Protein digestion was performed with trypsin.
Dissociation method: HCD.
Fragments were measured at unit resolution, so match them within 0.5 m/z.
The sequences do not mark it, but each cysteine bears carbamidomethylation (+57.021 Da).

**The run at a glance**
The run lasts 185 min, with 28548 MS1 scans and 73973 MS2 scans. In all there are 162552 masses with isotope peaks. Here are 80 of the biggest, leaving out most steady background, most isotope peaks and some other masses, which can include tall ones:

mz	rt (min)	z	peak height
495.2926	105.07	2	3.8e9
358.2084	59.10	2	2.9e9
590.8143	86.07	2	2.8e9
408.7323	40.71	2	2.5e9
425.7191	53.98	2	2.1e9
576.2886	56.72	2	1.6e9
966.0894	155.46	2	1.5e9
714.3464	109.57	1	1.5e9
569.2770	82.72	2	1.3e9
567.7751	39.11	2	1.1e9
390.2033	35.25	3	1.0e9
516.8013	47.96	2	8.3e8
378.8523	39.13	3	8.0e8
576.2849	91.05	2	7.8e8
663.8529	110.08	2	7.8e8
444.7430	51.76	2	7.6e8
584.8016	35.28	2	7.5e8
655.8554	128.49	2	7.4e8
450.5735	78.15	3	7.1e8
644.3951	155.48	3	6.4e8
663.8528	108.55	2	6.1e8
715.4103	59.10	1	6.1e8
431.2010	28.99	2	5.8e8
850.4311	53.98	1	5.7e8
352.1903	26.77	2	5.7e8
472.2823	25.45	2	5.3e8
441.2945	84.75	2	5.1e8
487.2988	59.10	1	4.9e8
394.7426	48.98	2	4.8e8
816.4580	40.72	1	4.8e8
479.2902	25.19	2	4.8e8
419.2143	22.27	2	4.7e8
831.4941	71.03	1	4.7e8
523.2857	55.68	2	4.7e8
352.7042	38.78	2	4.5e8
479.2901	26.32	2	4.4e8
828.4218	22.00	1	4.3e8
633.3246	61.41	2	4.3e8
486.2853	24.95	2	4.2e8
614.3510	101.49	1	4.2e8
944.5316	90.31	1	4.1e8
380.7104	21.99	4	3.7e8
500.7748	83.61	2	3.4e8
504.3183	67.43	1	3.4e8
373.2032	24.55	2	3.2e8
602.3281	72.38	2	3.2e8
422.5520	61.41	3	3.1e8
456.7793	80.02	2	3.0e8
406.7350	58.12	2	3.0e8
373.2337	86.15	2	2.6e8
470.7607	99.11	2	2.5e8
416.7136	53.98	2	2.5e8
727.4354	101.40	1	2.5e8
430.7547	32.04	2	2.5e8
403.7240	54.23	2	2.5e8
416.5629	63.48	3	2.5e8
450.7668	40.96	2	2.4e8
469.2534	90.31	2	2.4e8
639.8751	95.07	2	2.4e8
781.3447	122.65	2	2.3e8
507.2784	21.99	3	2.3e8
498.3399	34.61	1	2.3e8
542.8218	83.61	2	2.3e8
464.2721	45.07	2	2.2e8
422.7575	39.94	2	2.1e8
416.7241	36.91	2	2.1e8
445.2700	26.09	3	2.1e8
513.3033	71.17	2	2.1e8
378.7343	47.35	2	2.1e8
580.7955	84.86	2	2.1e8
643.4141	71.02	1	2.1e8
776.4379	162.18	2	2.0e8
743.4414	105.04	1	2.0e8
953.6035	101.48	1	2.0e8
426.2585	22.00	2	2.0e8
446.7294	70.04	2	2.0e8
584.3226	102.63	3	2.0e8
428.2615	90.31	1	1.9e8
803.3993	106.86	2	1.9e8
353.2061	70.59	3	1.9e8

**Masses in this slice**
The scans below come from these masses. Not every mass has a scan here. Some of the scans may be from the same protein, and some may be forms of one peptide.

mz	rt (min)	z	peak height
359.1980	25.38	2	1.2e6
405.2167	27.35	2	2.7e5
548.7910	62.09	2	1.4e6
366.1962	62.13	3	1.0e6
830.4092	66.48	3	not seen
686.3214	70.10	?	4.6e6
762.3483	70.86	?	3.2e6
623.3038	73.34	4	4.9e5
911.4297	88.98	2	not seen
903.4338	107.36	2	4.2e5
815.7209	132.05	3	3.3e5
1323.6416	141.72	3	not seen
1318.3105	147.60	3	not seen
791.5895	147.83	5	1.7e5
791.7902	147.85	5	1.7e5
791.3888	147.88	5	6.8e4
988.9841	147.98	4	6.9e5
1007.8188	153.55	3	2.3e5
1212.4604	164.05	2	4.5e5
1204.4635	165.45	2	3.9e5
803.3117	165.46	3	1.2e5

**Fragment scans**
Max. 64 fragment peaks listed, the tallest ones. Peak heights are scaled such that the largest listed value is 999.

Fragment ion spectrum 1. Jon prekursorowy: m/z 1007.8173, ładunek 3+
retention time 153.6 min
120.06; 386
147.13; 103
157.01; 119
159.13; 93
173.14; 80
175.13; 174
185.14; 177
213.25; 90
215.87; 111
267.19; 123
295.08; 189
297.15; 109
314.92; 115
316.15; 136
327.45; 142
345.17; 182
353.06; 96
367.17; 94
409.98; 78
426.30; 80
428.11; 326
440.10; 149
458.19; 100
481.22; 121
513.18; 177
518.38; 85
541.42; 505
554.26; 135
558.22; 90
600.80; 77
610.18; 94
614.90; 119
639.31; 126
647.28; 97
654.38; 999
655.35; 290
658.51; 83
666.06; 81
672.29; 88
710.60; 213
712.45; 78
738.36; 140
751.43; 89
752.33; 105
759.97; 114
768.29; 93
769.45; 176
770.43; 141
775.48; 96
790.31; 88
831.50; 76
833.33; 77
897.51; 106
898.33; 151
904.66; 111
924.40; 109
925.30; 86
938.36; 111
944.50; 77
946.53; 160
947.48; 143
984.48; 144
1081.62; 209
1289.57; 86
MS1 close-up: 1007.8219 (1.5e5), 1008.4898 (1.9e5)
Fragment annotation: 120.06: F immonium, 159.13: W immonium, 173.14: y3^2+, 175.13: y1, 267.19: a2, 295.08: b2, 345.17: y3, 458.19: y4, 541.42: y10^2+, 558.22: b5-H2O, 614.90: y11^2+, 647.28: b6, 654.38: y6, 655.35: y6 13C, 658.51: y12^2+, 751.43: y7-H2O, 769.45: y7, 775.48: b7, 897.51: y8, 944.50: b9-NH3, 984.48: y9, 1081.62: y10
Candidate: FFPSPAQEGAWESQGSSFPSQDPVLGLR (near certain, 99%)

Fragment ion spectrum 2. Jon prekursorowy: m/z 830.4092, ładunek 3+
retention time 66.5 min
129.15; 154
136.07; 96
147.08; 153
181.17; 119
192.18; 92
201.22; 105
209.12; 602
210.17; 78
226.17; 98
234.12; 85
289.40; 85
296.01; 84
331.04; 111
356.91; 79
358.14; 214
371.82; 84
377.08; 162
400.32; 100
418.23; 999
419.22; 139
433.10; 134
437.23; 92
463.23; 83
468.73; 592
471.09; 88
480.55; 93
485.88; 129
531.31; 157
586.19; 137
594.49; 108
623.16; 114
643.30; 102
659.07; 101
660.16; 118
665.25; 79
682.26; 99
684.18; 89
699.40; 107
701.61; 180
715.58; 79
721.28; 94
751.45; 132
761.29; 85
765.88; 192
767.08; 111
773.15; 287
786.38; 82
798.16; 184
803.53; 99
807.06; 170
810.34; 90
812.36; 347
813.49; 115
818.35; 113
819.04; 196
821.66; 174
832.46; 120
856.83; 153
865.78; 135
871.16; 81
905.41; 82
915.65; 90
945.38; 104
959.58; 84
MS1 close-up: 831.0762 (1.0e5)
Fragment annotation: 147.08: y1, 181.17: a2, 209.12: b2, 234.12: y2, 296.01: b3, 418.23: y4, 419.22: y4 13C, 531.31: y5, 594.49: b11^2+, 623.16: b6 or y17^3+, 659.07: b12^2+, 660.16: y6, 715.58: b13^2+, 765.88: y14^2+, 773.15: b14^2+, 865.78: y16^2+ or b16^2+, 915.65: b17^2+, 945.38: y9, 959.58: b9
Candidate: AHSVNNHAKPMEIDGEVEIPSSK (near certain, 99%)

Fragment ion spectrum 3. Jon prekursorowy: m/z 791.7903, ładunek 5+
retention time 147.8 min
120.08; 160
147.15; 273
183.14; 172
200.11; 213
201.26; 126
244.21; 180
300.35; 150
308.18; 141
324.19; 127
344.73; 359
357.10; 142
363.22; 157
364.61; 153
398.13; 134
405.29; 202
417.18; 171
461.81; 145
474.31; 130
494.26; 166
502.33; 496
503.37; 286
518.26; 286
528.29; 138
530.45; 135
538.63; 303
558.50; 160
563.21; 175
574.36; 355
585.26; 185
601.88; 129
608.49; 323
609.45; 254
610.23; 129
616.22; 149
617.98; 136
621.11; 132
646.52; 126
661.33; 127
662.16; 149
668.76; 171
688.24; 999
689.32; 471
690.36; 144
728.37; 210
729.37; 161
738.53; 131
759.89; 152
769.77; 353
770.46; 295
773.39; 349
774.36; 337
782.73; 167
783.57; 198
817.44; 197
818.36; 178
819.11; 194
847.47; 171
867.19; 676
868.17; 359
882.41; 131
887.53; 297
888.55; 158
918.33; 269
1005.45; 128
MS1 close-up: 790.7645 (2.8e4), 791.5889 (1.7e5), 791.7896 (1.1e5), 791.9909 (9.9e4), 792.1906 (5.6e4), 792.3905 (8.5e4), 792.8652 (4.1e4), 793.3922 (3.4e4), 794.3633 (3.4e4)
Fragment annotation: 344.73: y6^2+, 363.22: y3, 563.21: b5, 608.49: y11^2+, 616.22: b6-H2O, 688.24: y6, 689.32: y6 13C, 769.77: y14^2+, 817.44: y7, 847.47: b9, 867.19: y16^2+, 918.33: y8, 1005.45: y9 or b11
Candidate: SMTNEAAAASAAAAAATEEPPPPLPPPPEPISTEPVETSR picked at isotope +2 (very likely, 90%)

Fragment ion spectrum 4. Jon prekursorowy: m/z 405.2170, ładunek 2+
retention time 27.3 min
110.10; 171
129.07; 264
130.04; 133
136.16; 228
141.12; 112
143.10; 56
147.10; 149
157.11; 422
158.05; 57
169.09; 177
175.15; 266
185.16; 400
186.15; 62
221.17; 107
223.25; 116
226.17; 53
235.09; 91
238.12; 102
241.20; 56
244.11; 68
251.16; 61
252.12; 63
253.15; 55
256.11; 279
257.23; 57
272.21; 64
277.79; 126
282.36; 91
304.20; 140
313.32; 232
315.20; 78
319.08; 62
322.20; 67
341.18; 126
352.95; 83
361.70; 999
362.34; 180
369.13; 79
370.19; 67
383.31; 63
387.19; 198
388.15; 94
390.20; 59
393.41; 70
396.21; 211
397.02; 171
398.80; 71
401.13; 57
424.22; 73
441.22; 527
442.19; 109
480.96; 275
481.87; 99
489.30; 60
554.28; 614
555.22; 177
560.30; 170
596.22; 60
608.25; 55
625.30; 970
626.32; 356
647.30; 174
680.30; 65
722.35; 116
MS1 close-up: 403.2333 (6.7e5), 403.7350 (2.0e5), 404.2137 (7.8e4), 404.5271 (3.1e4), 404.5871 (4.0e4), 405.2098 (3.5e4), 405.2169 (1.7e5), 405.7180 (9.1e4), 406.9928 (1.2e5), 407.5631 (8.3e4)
Fragment annotation: 110.10: H immonium, 157.11: a2, 175.15: y1, 185.16: b2, 238.12: b3-H2O, 256.11: b3, 277.79: y4^2+, 304.20: y2, 313.32: y5^2+, 341.18: a4, 361.70: y6^2+, 369.13: b4, 396.21: precursor-H2O^2+, 424.22: y3-NH3, 441.22: y3, 442.19: y3 13C, 554.28: y4, 555.22: y4 13C, 608.25: y5-NH3, 625.30: y5, 626.32: y5 13C, 722.35: y6
Candidate: SPALHER (near certain, 99%)

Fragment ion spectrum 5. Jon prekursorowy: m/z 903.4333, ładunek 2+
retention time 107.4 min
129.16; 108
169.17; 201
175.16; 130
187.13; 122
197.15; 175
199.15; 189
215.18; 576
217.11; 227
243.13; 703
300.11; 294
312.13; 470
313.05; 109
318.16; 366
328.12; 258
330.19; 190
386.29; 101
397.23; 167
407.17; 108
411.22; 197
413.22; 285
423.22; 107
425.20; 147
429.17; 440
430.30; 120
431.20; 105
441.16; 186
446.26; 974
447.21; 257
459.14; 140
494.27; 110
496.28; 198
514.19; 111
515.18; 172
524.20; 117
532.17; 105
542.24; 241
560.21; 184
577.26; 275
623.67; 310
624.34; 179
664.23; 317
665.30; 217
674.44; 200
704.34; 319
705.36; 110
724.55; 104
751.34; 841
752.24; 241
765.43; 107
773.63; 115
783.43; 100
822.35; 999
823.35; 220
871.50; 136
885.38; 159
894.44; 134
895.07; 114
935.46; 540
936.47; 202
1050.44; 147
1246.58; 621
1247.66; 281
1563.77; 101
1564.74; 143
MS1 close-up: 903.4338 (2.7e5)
Fragment annotation: 175.16: y1, 215.18: a2, 243.13: b2, 312.13: b3-H2O, 330.19: b3, 429.17: y4-NH3, 430.30: y4-NH3 13C, 441.16: b4-H2O, 446.26: y4, 447.21: y4 13C, 459.14: b4, 532.17: a5, 542.24: b5-H2O, 560.21: b5, 577.26: y5, 623.67: y12^2+, 664.23: y6, 674.44: y13^2+, 751.34: y7, 752.24: y7 13C, 822.35: y8, 823.35: y8 13C, 871.50: b8, 894.44: precursor-H2O^2+, 935.46: y9, 936.47: y9 13C, 1050.44: y10, 1246.58: y12, 1247.66: y12 13C, 1563.77: y15
Candidate: IESETPVDLASSMPSSR (near certain, 99%)

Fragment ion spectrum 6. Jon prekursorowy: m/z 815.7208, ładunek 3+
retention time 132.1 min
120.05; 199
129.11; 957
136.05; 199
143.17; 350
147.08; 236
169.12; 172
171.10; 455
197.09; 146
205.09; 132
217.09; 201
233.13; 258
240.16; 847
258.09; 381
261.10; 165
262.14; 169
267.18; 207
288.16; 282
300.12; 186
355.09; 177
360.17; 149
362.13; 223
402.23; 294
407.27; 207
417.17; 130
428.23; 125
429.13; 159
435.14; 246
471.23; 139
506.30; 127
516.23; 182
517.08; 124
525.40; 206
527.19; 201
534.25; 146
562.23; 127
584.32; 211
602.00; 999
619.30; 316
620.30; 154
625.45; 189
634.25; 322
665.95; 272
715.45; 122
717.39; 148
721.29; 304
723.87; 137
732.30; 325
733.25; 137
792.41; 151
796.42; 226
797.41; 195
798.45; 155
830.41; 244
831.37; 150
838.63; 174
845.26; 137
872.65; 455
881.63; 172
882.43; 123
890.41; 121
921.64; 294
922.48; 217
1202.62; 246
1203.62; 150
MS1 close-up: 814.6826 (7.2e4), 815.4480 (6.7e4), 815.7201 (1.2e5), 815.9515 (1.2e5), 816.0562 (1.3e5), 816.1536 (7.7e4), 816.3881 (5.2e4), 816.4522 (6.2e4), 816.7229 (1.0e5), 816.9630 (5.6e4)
Fragment annotation: 120.05: F immonium, 129.11: y1-H2O, 136.05: Y immonium, 147.08: y1, 217.09: b2, 258.09: y2-H2O, 288.16: b3, 417.17: b4-H2O, 435.14: b4, 516.23: b5-H2O, 525.40: y9^2+, 534.25: b5, 634.25: y5, 721.29: y6, 792.41: y7
Candidate: TDAFVPVYSDSTIQEASPNFEK (near certain, 99%)

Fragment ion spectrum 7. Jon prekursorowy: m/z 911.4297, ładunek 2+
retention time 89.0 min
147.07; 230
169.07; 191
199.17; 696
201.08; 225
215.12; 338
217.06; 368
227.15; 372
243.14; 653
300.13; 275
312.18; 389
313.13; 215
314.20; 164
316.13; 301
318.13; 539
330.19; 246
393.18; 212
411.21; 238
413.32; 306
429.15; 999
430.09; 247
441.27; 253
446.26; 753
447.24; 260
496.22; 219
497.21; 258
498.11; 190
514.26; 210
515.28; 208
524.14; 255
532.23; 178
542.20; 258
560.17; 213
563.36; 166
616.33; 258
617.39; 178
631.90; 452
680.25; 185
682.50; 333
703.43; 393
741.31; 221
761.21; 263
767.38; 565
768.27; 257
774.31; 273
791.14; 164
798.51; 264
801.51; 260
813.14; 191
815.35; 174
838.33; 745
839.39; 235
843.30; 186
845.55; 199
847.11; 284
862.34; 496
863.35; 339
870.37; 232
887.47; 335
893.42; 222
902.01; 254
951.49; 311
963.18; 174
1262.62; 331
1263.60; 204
Compared with scan 5, the neutral mass is about 15.99 Da heavier. The peaks in common include scan 5's b2, b3, b5 and y4. Moved by the same mass: scan 5's y6 to 680.25, y7 to 767.38, y8 to 838.33, y9 to 951.49, y12 to 1262.62.
Fragment annotation: 215.12: a2, 243.14: b2, 312.18: b3-H2O, 330.19: b3, 441.27: b4-H2O, 446.26: y4, 447.24: y4 13C, 532.23: a5, 542.20: b5-H2O, 560.17: b5, 631.90: y12^2+, 680.25: y6, 682.50: y13^2+, 767.38: y7, 768.27: y7 13C, 838.33: y8, 839.39: y8 13C, 951.49: y9, 1262.62: y12, 1263.60: y12 13C
Candidate: IESETPVDLASSM[Oxidation]PSSR (near certain, 99%)

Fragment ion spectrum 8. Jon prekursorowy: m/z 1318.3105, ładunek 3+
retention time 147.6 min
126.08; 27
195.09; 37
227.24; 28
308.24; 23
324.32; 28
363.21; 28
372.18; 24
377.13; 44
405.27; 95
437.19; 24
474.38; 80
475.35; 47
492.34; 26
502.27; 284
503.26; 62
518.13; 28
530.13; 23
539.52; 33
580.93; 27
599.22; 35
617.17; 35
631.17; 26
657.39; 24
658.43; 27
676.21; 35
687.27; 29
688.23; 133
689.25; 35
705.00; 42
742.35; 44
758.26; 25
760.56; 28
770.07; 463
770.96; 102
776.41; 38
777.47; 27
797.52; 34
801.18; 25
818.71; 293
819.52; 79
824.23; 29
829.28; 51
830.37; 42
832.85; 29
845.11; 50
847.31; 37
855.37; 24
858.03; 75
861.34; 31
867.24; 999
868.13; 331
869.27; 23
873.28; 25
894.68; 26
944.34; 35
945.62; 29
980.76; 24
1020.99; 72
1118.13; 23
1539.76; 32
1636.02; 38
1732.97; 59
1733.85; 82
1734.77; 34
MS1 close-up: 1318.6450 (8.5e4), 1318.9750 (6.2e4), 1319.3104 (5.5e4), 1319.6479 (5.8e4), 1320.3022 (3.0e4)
Fragment annotation: 363.21: y3, 474.38: y4-H2O, 492.34: y4, 687.27: b7-H2O, 688.23: y6 or b7-NH3, 770.07: y14^2+, 776.41: b8, 818.71: y15^2+, 847.31: b9, 867.24: y16^2+, 1636.02: y15, 1732.97: y16
Candidate: SMTNEAAAASAAAAAATEEPPPPLPPPPEPISTEPVETSR (very likely, 90%)

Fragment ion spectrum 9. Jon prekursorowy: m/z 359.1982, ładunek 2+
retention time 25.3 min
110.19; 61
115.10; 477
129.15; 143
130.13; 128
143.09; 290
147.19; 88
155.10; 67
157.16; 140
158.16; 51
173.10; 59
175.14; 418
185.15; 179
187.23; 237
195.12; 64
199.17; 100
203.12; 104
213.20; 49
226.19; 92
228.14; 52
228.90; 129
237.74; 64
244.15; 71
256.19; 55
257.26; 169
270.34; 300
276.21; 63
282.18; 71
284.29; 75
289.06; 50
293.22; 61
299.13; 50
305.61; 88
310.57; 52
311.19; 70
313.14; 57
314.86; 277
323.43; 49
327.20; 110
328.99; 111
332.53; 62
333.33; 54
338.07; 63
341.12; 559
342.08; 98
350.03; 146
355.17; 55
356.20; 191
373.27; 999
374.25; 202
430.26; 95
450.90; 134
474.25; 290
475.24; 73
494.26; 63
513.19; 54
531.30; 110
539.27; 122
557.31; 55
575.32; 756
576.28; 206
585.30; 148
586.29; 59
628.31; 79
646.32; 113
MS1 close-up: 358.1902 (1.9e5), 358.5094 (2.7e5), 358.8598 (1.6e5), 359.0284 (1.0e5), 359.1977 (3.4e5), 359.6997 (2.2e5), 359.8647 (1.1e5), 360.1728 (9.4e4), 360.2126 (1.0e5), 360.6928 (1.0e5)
Fragment annotation: 115.10: a2, 143.09: b2, 157.16: y1-H2O, 175.14: y1, 226.19: b3-H2O, 244.15: b3, 276.21: y2, 327.20: b4-H2O, 355.17: y3-H2O, 356.20: y3-NH3, 373.27: y3, 374.25: y3 13C, 474.25: y4, 475.24: y4 13C, 557.31: y5-H2O, 575.32: y5, 576.28: y5 13C, 628.31: y6-H2O, 646.32: y6
Candidate: AATTPTR (near certain, 99%)

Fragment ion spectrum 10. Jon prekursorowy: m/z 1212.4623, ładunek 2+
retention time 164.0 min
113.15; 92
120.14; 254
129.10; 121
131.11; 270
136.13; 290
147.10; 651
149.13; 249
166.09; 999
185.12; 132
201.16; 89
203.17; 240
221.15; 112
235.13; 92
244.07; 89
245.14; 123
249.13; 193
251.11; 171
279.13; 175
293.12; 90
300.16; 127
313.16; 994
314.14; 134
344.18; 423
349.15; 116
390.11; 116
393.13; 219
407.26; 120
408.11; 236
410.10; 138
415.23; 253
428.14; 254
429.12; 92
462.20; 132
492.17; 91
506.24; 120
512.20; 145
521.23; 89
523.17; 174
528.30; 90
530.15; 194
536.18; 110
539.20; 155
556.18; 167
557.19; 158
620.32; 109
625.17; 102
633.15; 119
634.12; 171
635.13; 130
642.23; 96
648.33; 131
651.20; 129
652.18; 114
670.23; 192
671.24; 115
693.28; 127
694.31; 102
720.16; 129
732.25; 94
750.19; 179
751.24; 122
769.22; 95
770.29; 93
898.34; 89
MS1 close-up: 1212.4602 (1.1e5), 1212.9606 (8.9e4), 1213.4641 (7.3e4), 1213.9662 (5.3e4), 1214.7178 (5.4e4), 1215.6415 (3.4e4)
Fragment annotation: 120.14: F immonium, 136.13: Y immonium, 166.09: y1, 203.17: a2, 313.16: y2, 344.18: b3, 410.10: y3-H2O, 415.23: b4, 428.14: y3, 429.12: y3 13C, 512.20: b5-H2O, 530.15: b5, 539.20: y4-H2O, 557.19: y4, 693.28: b6, 720.16: y5, 732.25: b7-H2O, 750.19: b7
Candidate: DDLADYGGYDGGYVQDYEDFM[Oxidation] (near certain, 99%)

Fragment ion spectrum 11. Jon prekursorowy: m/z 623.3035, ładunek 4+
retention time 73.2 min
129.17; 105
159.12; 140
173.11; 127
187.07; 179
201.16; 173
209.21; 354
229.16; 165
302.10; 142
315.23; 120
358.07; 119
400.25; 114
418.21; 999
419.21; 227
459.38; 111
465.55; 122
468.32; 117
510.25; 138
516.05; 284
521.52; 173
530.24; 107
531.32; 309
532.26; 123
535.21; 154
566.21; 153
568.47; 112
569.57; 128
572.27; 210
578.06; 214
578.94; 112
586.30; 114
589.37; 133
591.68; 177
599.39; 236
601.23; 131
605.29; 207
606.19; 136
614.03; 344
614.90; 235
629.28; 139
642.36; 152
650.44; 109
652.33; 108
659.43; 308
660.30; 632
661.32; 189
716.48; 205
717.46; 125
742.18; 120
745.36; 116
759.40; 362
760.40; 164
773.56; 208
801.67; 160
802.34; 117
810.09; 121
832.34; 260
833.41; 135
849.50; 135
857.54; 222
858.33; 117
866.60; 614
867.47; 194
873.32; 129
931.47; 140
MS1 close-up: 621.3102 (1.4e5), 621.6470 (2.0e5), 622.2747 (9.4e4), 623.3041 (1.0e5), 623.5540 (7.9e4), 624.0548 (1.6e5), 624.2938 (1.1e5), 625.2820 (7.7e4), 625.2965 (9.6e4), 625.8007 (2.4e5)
Relative to scan 2, the neutral mass is about 0.98 Da heavier. Recurring here: that scan's b2, b12^2+, b14^2+, y4, y5 and y6.
Fragment annotation: 209.21: b2, 418.21: y4, 419.21: y4 13C, 510.25: b5, 531.32: y5, 532.26: y5 13C, 642.36: y6-H2O, 650.44: b12-H2O^2+, 659.43: b12^2+, 660.30: y6, 661.32: y6 13C, 759.40: y7, 760.40: y7 13C, 773.56: b14^2+, 802.34: b15^2+, 832.34: b8, 833.41: b8 13C, 866.60: b16^2+
Candidate: AHSVN[Deamidated]NHAKPMEIDGEVEIPSSK (likely, 65%) / AHSVNN[Deamidated]HAKPMEIDGEVEIPSSK (long shot, 20%) / another sequence or form (long shot, 15%)
Positional isomers that this scan does not fully resolve.

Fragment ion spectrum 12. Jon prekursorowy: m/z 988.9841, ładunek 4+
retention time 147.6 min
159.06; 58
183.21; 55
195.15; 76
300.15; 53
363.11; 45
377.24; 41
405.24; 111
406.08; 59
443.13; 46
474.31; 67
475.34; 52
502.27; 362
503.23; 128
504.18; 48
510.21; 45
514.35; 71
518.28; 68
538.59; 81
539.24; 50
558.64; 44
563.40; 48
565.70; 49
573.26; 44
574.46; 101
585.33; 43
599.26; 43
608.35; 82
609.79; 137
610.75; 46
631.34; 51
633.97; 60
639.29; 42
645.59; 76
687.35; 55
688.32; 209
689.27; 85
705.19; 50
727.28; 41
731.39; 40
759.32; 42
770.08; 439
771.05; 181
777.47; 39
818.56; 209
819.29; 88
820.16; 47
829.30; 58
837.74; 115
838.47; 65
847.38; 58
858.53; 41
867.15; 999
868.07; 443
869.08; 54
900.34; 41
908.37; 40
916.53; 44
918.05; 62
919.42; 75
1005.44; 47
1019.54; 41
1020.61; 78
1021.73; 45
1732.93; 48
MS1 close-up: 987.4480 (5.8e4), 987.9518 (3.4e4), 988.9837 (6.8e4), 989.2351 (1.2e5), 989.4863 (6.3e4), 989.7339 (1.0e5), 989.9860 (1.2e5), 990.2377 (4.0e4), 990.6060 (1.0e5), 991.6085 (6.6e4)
The same neutral mass as scan 8, at another charge and at about the same time. Recurring here: scan 8's b9, y3, y14^2+, y15^2+, y16 and y16^2+.
Fragment annotation: 363.11: y3, 474.31: y4-H2O, 538.59: b12^2+, 563.40: b5, 573.26: y5-H2O, 574.46: b13^2+ or y5-NH3, 608.35: y11^2+, 609.79: b14^2+, 687.35: b7-H2O, 688.32: y6, 689.27: y6 13C, 705.19: b7, 759.32: b8-NH3, 770.08: y14^2+, 818.56: y15^2+, 819.29: a9, 829.30: b9-H2O, 847.38: b9, 867.15: y16^2+, 916.53: b10-H2O, 1020.61: y19^2+, 1732.93: y16
Candidate: SMTNEAAAASAAAAAATEEPPPPLPPPPEPISTEPVETSR (very likely, 90%)

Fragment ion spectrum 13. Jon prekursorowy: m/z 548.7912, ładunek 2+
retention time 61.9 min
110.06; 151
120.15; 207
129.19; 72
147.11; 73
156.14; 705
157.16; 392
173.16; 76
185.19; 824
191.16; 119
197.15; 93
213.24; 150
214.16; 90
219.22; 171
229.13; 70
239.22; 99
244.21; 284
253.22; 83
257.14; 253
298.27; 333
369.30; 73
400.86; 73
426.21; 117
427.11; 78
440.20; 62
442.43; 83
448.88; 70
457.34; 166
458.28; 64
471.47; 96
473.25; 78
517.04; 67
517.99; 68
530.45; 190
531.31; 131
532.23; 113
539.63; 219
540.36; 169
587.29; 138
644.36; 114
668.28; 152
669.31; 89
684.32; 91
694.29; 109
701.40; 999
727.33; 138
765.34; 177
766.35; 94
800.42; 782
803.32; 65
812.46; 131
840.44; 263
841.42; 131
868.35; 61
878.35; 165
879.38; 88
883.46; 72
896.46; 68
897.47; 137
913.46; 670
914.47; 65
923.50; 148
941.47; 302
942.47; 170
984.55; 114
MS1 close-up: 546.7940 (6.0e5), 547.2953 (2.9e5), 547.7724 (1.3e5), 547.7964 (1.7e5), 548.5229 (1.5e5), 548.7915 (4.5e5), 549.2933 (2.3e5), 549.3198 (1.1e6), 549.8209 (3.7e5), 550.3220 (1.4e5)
Fragment annotation: 110.06: H immonium, 156.14: y1, 197.15: b2-NH3, 214.16: b2, 257.14: y2, 426.21: b4, 442.43: y8^2+, 727.33: b7, 812.46: a8, 840.44: b8, 841.42: b8 13C, 883.46: y8, 923.50: b9-H2O, 941.47: b9, 942.47: b9 13C
Candidate: GRPDLSTLTH (near certain, 99%)

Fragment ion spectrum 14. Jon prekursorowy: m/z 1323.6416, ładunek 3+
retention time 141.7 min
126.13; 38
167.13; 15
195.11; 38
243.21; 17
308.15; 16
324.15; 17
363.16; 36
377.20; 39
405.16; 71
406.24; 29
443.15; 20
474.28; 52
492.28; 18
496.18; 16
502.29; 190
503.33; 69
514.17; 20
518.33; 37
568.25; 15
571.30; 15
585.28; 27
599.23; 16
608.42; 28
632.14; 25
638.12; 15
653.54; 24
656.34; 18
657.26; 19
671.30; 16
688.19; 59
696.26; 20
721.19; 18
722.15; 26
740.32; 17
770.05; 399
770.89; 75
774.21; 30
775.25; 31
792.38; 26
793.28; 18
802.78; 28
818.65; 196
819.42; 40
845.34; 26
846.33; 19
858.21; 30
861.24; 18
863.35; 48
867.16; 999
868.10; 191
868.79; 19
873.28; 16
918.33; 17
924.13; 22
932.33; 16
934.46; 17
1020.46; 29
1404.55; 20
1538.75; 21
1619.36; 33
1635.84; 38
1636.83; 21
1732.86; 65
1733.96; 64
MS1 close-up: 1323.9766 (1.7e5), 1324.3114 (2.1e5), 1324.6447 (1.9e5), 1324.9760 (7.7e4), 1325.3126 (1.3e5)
Against scan 8, this peptide measures about 15.99 Da heavier. Shared peaks include scan 8's y3, y4, y14^2+, y15, y15^2+, y16 and y16^2+. Moved by the same mass: that scan's b8 to 792.38, b9 to 863.35.
Fragment annotation: 363.16: y3, 474.28: y4-H2O, 492.28: y4, 502.29: b11-H2O^2+, 608.42: y11^2+, 632.14: b6-H2O, 770.05: y14^2+, 774.21: b8-H2O, 775.25: b8-NH3, 792.38: b8, 818.65: y15^2+, 845.34: b9-H2O, 863.35: b9, 867.16: y16^2+, 1020.46: y19^2+, 1538.75: y14, 1635.84: y15, 1636.83: y15 13C, 1732.86: y16, 1733.96: y16 13C
Candidate: SM[Oxidation]TNEAAAASAAAAAATEEPPPPLPPPPEPISTEPVETSR (very likely, 90%)

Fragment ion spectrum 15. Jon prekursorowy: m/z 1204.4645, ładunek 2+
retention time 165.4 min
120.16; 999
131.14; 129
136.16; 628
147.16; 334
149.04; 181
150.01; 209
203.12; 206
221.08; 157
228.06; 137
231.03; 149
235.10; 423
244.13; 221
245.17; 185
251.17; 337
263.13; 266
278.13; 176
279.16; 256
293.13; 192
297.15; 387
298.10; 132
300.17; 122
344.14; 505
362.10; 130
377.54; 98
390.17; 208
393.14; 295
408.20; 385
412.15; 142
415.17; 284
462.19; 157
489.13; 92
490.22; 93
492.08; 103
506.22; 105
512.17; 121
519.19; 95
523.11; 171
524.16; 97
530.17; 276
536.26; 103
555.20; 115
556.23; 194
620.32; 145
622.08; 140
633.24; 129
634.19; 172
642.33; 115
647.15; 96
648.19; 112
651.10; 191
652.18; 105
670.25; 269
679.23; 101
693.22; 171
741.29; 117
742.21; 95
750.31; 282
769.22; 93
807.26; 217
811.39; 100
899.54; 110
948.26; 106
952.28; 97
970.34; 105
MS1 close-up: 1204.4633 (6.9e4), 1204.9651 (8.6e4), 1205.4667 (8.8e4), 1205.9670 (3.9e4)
Compared with scan 10, the neutral mass is about 16.00 Da lighter. Recurring here: scan 10's b3, b4, b5, b6 and b7. Moved by the same mass: scan 10's y1 to 150.01, y2 to 297.15, y3 to 412.15.
Fragment annotation: 120.16: F immonium, 136.16: Y immonium, 150.01: y1, 203.12: a2, 231.03: b2, 297.15: y2, 344.14: b3, 412.15: y3, 415.17: b4, 512.17: b5-H2O, 530.17: b5, 693.22: b6, 750.31: b7, 807.26: b8, 952.28: b9-H2O, 970.34: b9
Candidate: DDLADYGGYDGGYVQDYEDFM (near certain, 99%)

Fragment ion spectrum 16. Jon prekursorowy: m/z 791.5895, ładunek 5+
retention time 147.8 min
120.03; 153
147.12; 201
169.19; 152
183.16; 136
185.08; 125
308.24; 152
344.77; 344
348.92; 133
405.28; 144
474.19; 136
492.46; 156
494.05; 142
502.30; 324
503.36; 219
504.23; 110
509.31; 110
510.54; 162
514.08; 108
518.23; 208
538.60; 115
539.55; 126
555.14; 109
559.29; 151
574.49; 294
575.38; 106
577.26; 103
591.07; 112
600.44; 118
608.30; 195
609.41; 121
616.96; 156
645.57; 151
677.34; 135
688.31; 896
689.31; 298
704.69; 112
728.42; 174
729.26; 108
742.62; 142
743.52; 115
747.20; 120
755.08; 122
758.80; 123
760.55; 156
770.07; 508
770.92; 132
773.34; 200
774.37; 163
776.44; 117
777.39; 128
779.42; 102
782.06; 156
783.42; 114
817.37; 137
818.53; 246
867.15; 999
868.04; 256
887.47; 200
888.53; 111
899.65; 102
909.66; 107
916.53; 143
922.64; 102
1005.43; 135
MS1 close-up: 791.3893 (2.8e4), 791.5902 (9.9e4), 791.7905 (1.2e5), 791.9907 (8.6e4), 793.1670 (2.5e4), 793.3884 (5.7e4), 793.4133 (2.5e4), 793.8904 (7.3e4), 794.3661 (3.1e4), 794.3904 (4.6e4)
Fragment annotation: 344.77: y6^2+, 474.19: y4-H2O, 688.31: y6, 689.31: y6 13C, 770.07: y14^2+, 776.44: b8, 817.37: y7, 818.53: y15^2+, 867.15: y16^2+, 1005.43: y9 or b11
Candidate: SMTNEAAAASAAAAAATEEPPPPLPPPPEPISTEPVETSR picked at isotope +1 (very likely, 90%)

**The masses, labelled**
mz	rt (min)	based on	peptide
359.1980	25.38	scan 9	AATTPTR
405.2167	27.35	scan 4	SPALHER
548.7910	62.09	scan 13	GRPDLSTLTH
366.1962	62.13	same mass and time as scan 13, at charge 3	GRPDLSTLTH
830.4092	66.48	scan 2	AHSVNNHAKPMEIDGEVEIPSSK
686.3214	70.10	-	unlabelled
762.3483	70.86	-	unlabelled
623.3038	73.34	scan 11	AHSVN[Deamidated]NHAKPMEIDGEVEIPSSK (site uncertain)
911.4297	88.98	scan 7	IESETPVDLASSM[Oxidation]PSSR
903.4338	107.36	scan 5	IESETPVDLASSMPSSR
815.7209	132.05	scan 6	TDAFVPVYSDSTIQEASPNFEK
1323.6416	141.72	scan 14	SM[Oxidation]TNEAAAASAAAAAATEEPPPPLPPPPEPISTEPVETSR
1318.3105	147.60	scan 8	SMTNEAAAASAAAAAATEEPPPPLPPPPEPISTEPVETSR
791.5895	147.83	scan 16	SMTNEAAAASAAAAAATEEPPPPLPPPPEPISTEPVETSR picked at isotope +1
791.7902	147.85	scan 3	SMTNEAAAASAAAAAATEEPPPPLPPPPEPISTEPVETSR picked at isotope +2
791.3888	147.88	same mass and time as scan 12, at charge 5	SMTNEAAAASAAAAAATEEPPPPLPPPPEPISTEPVETSR
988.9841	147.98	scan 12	SMTNEAAAASAAAAAATEEPPPPLPPPPEPISTEPVETSR
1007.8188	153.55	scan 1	FFPSPAQEGAWESQGSSFPSQDPVLGLR
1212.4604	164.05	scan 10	DDLADYGGYDGGYVQDYEDFM[Oxidation]
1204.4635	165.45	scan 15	DDLADYGGYDGGYVQDYEDFM
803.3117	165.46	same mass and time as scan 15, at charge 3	DDLADYGGYDGGYVQDYEDFM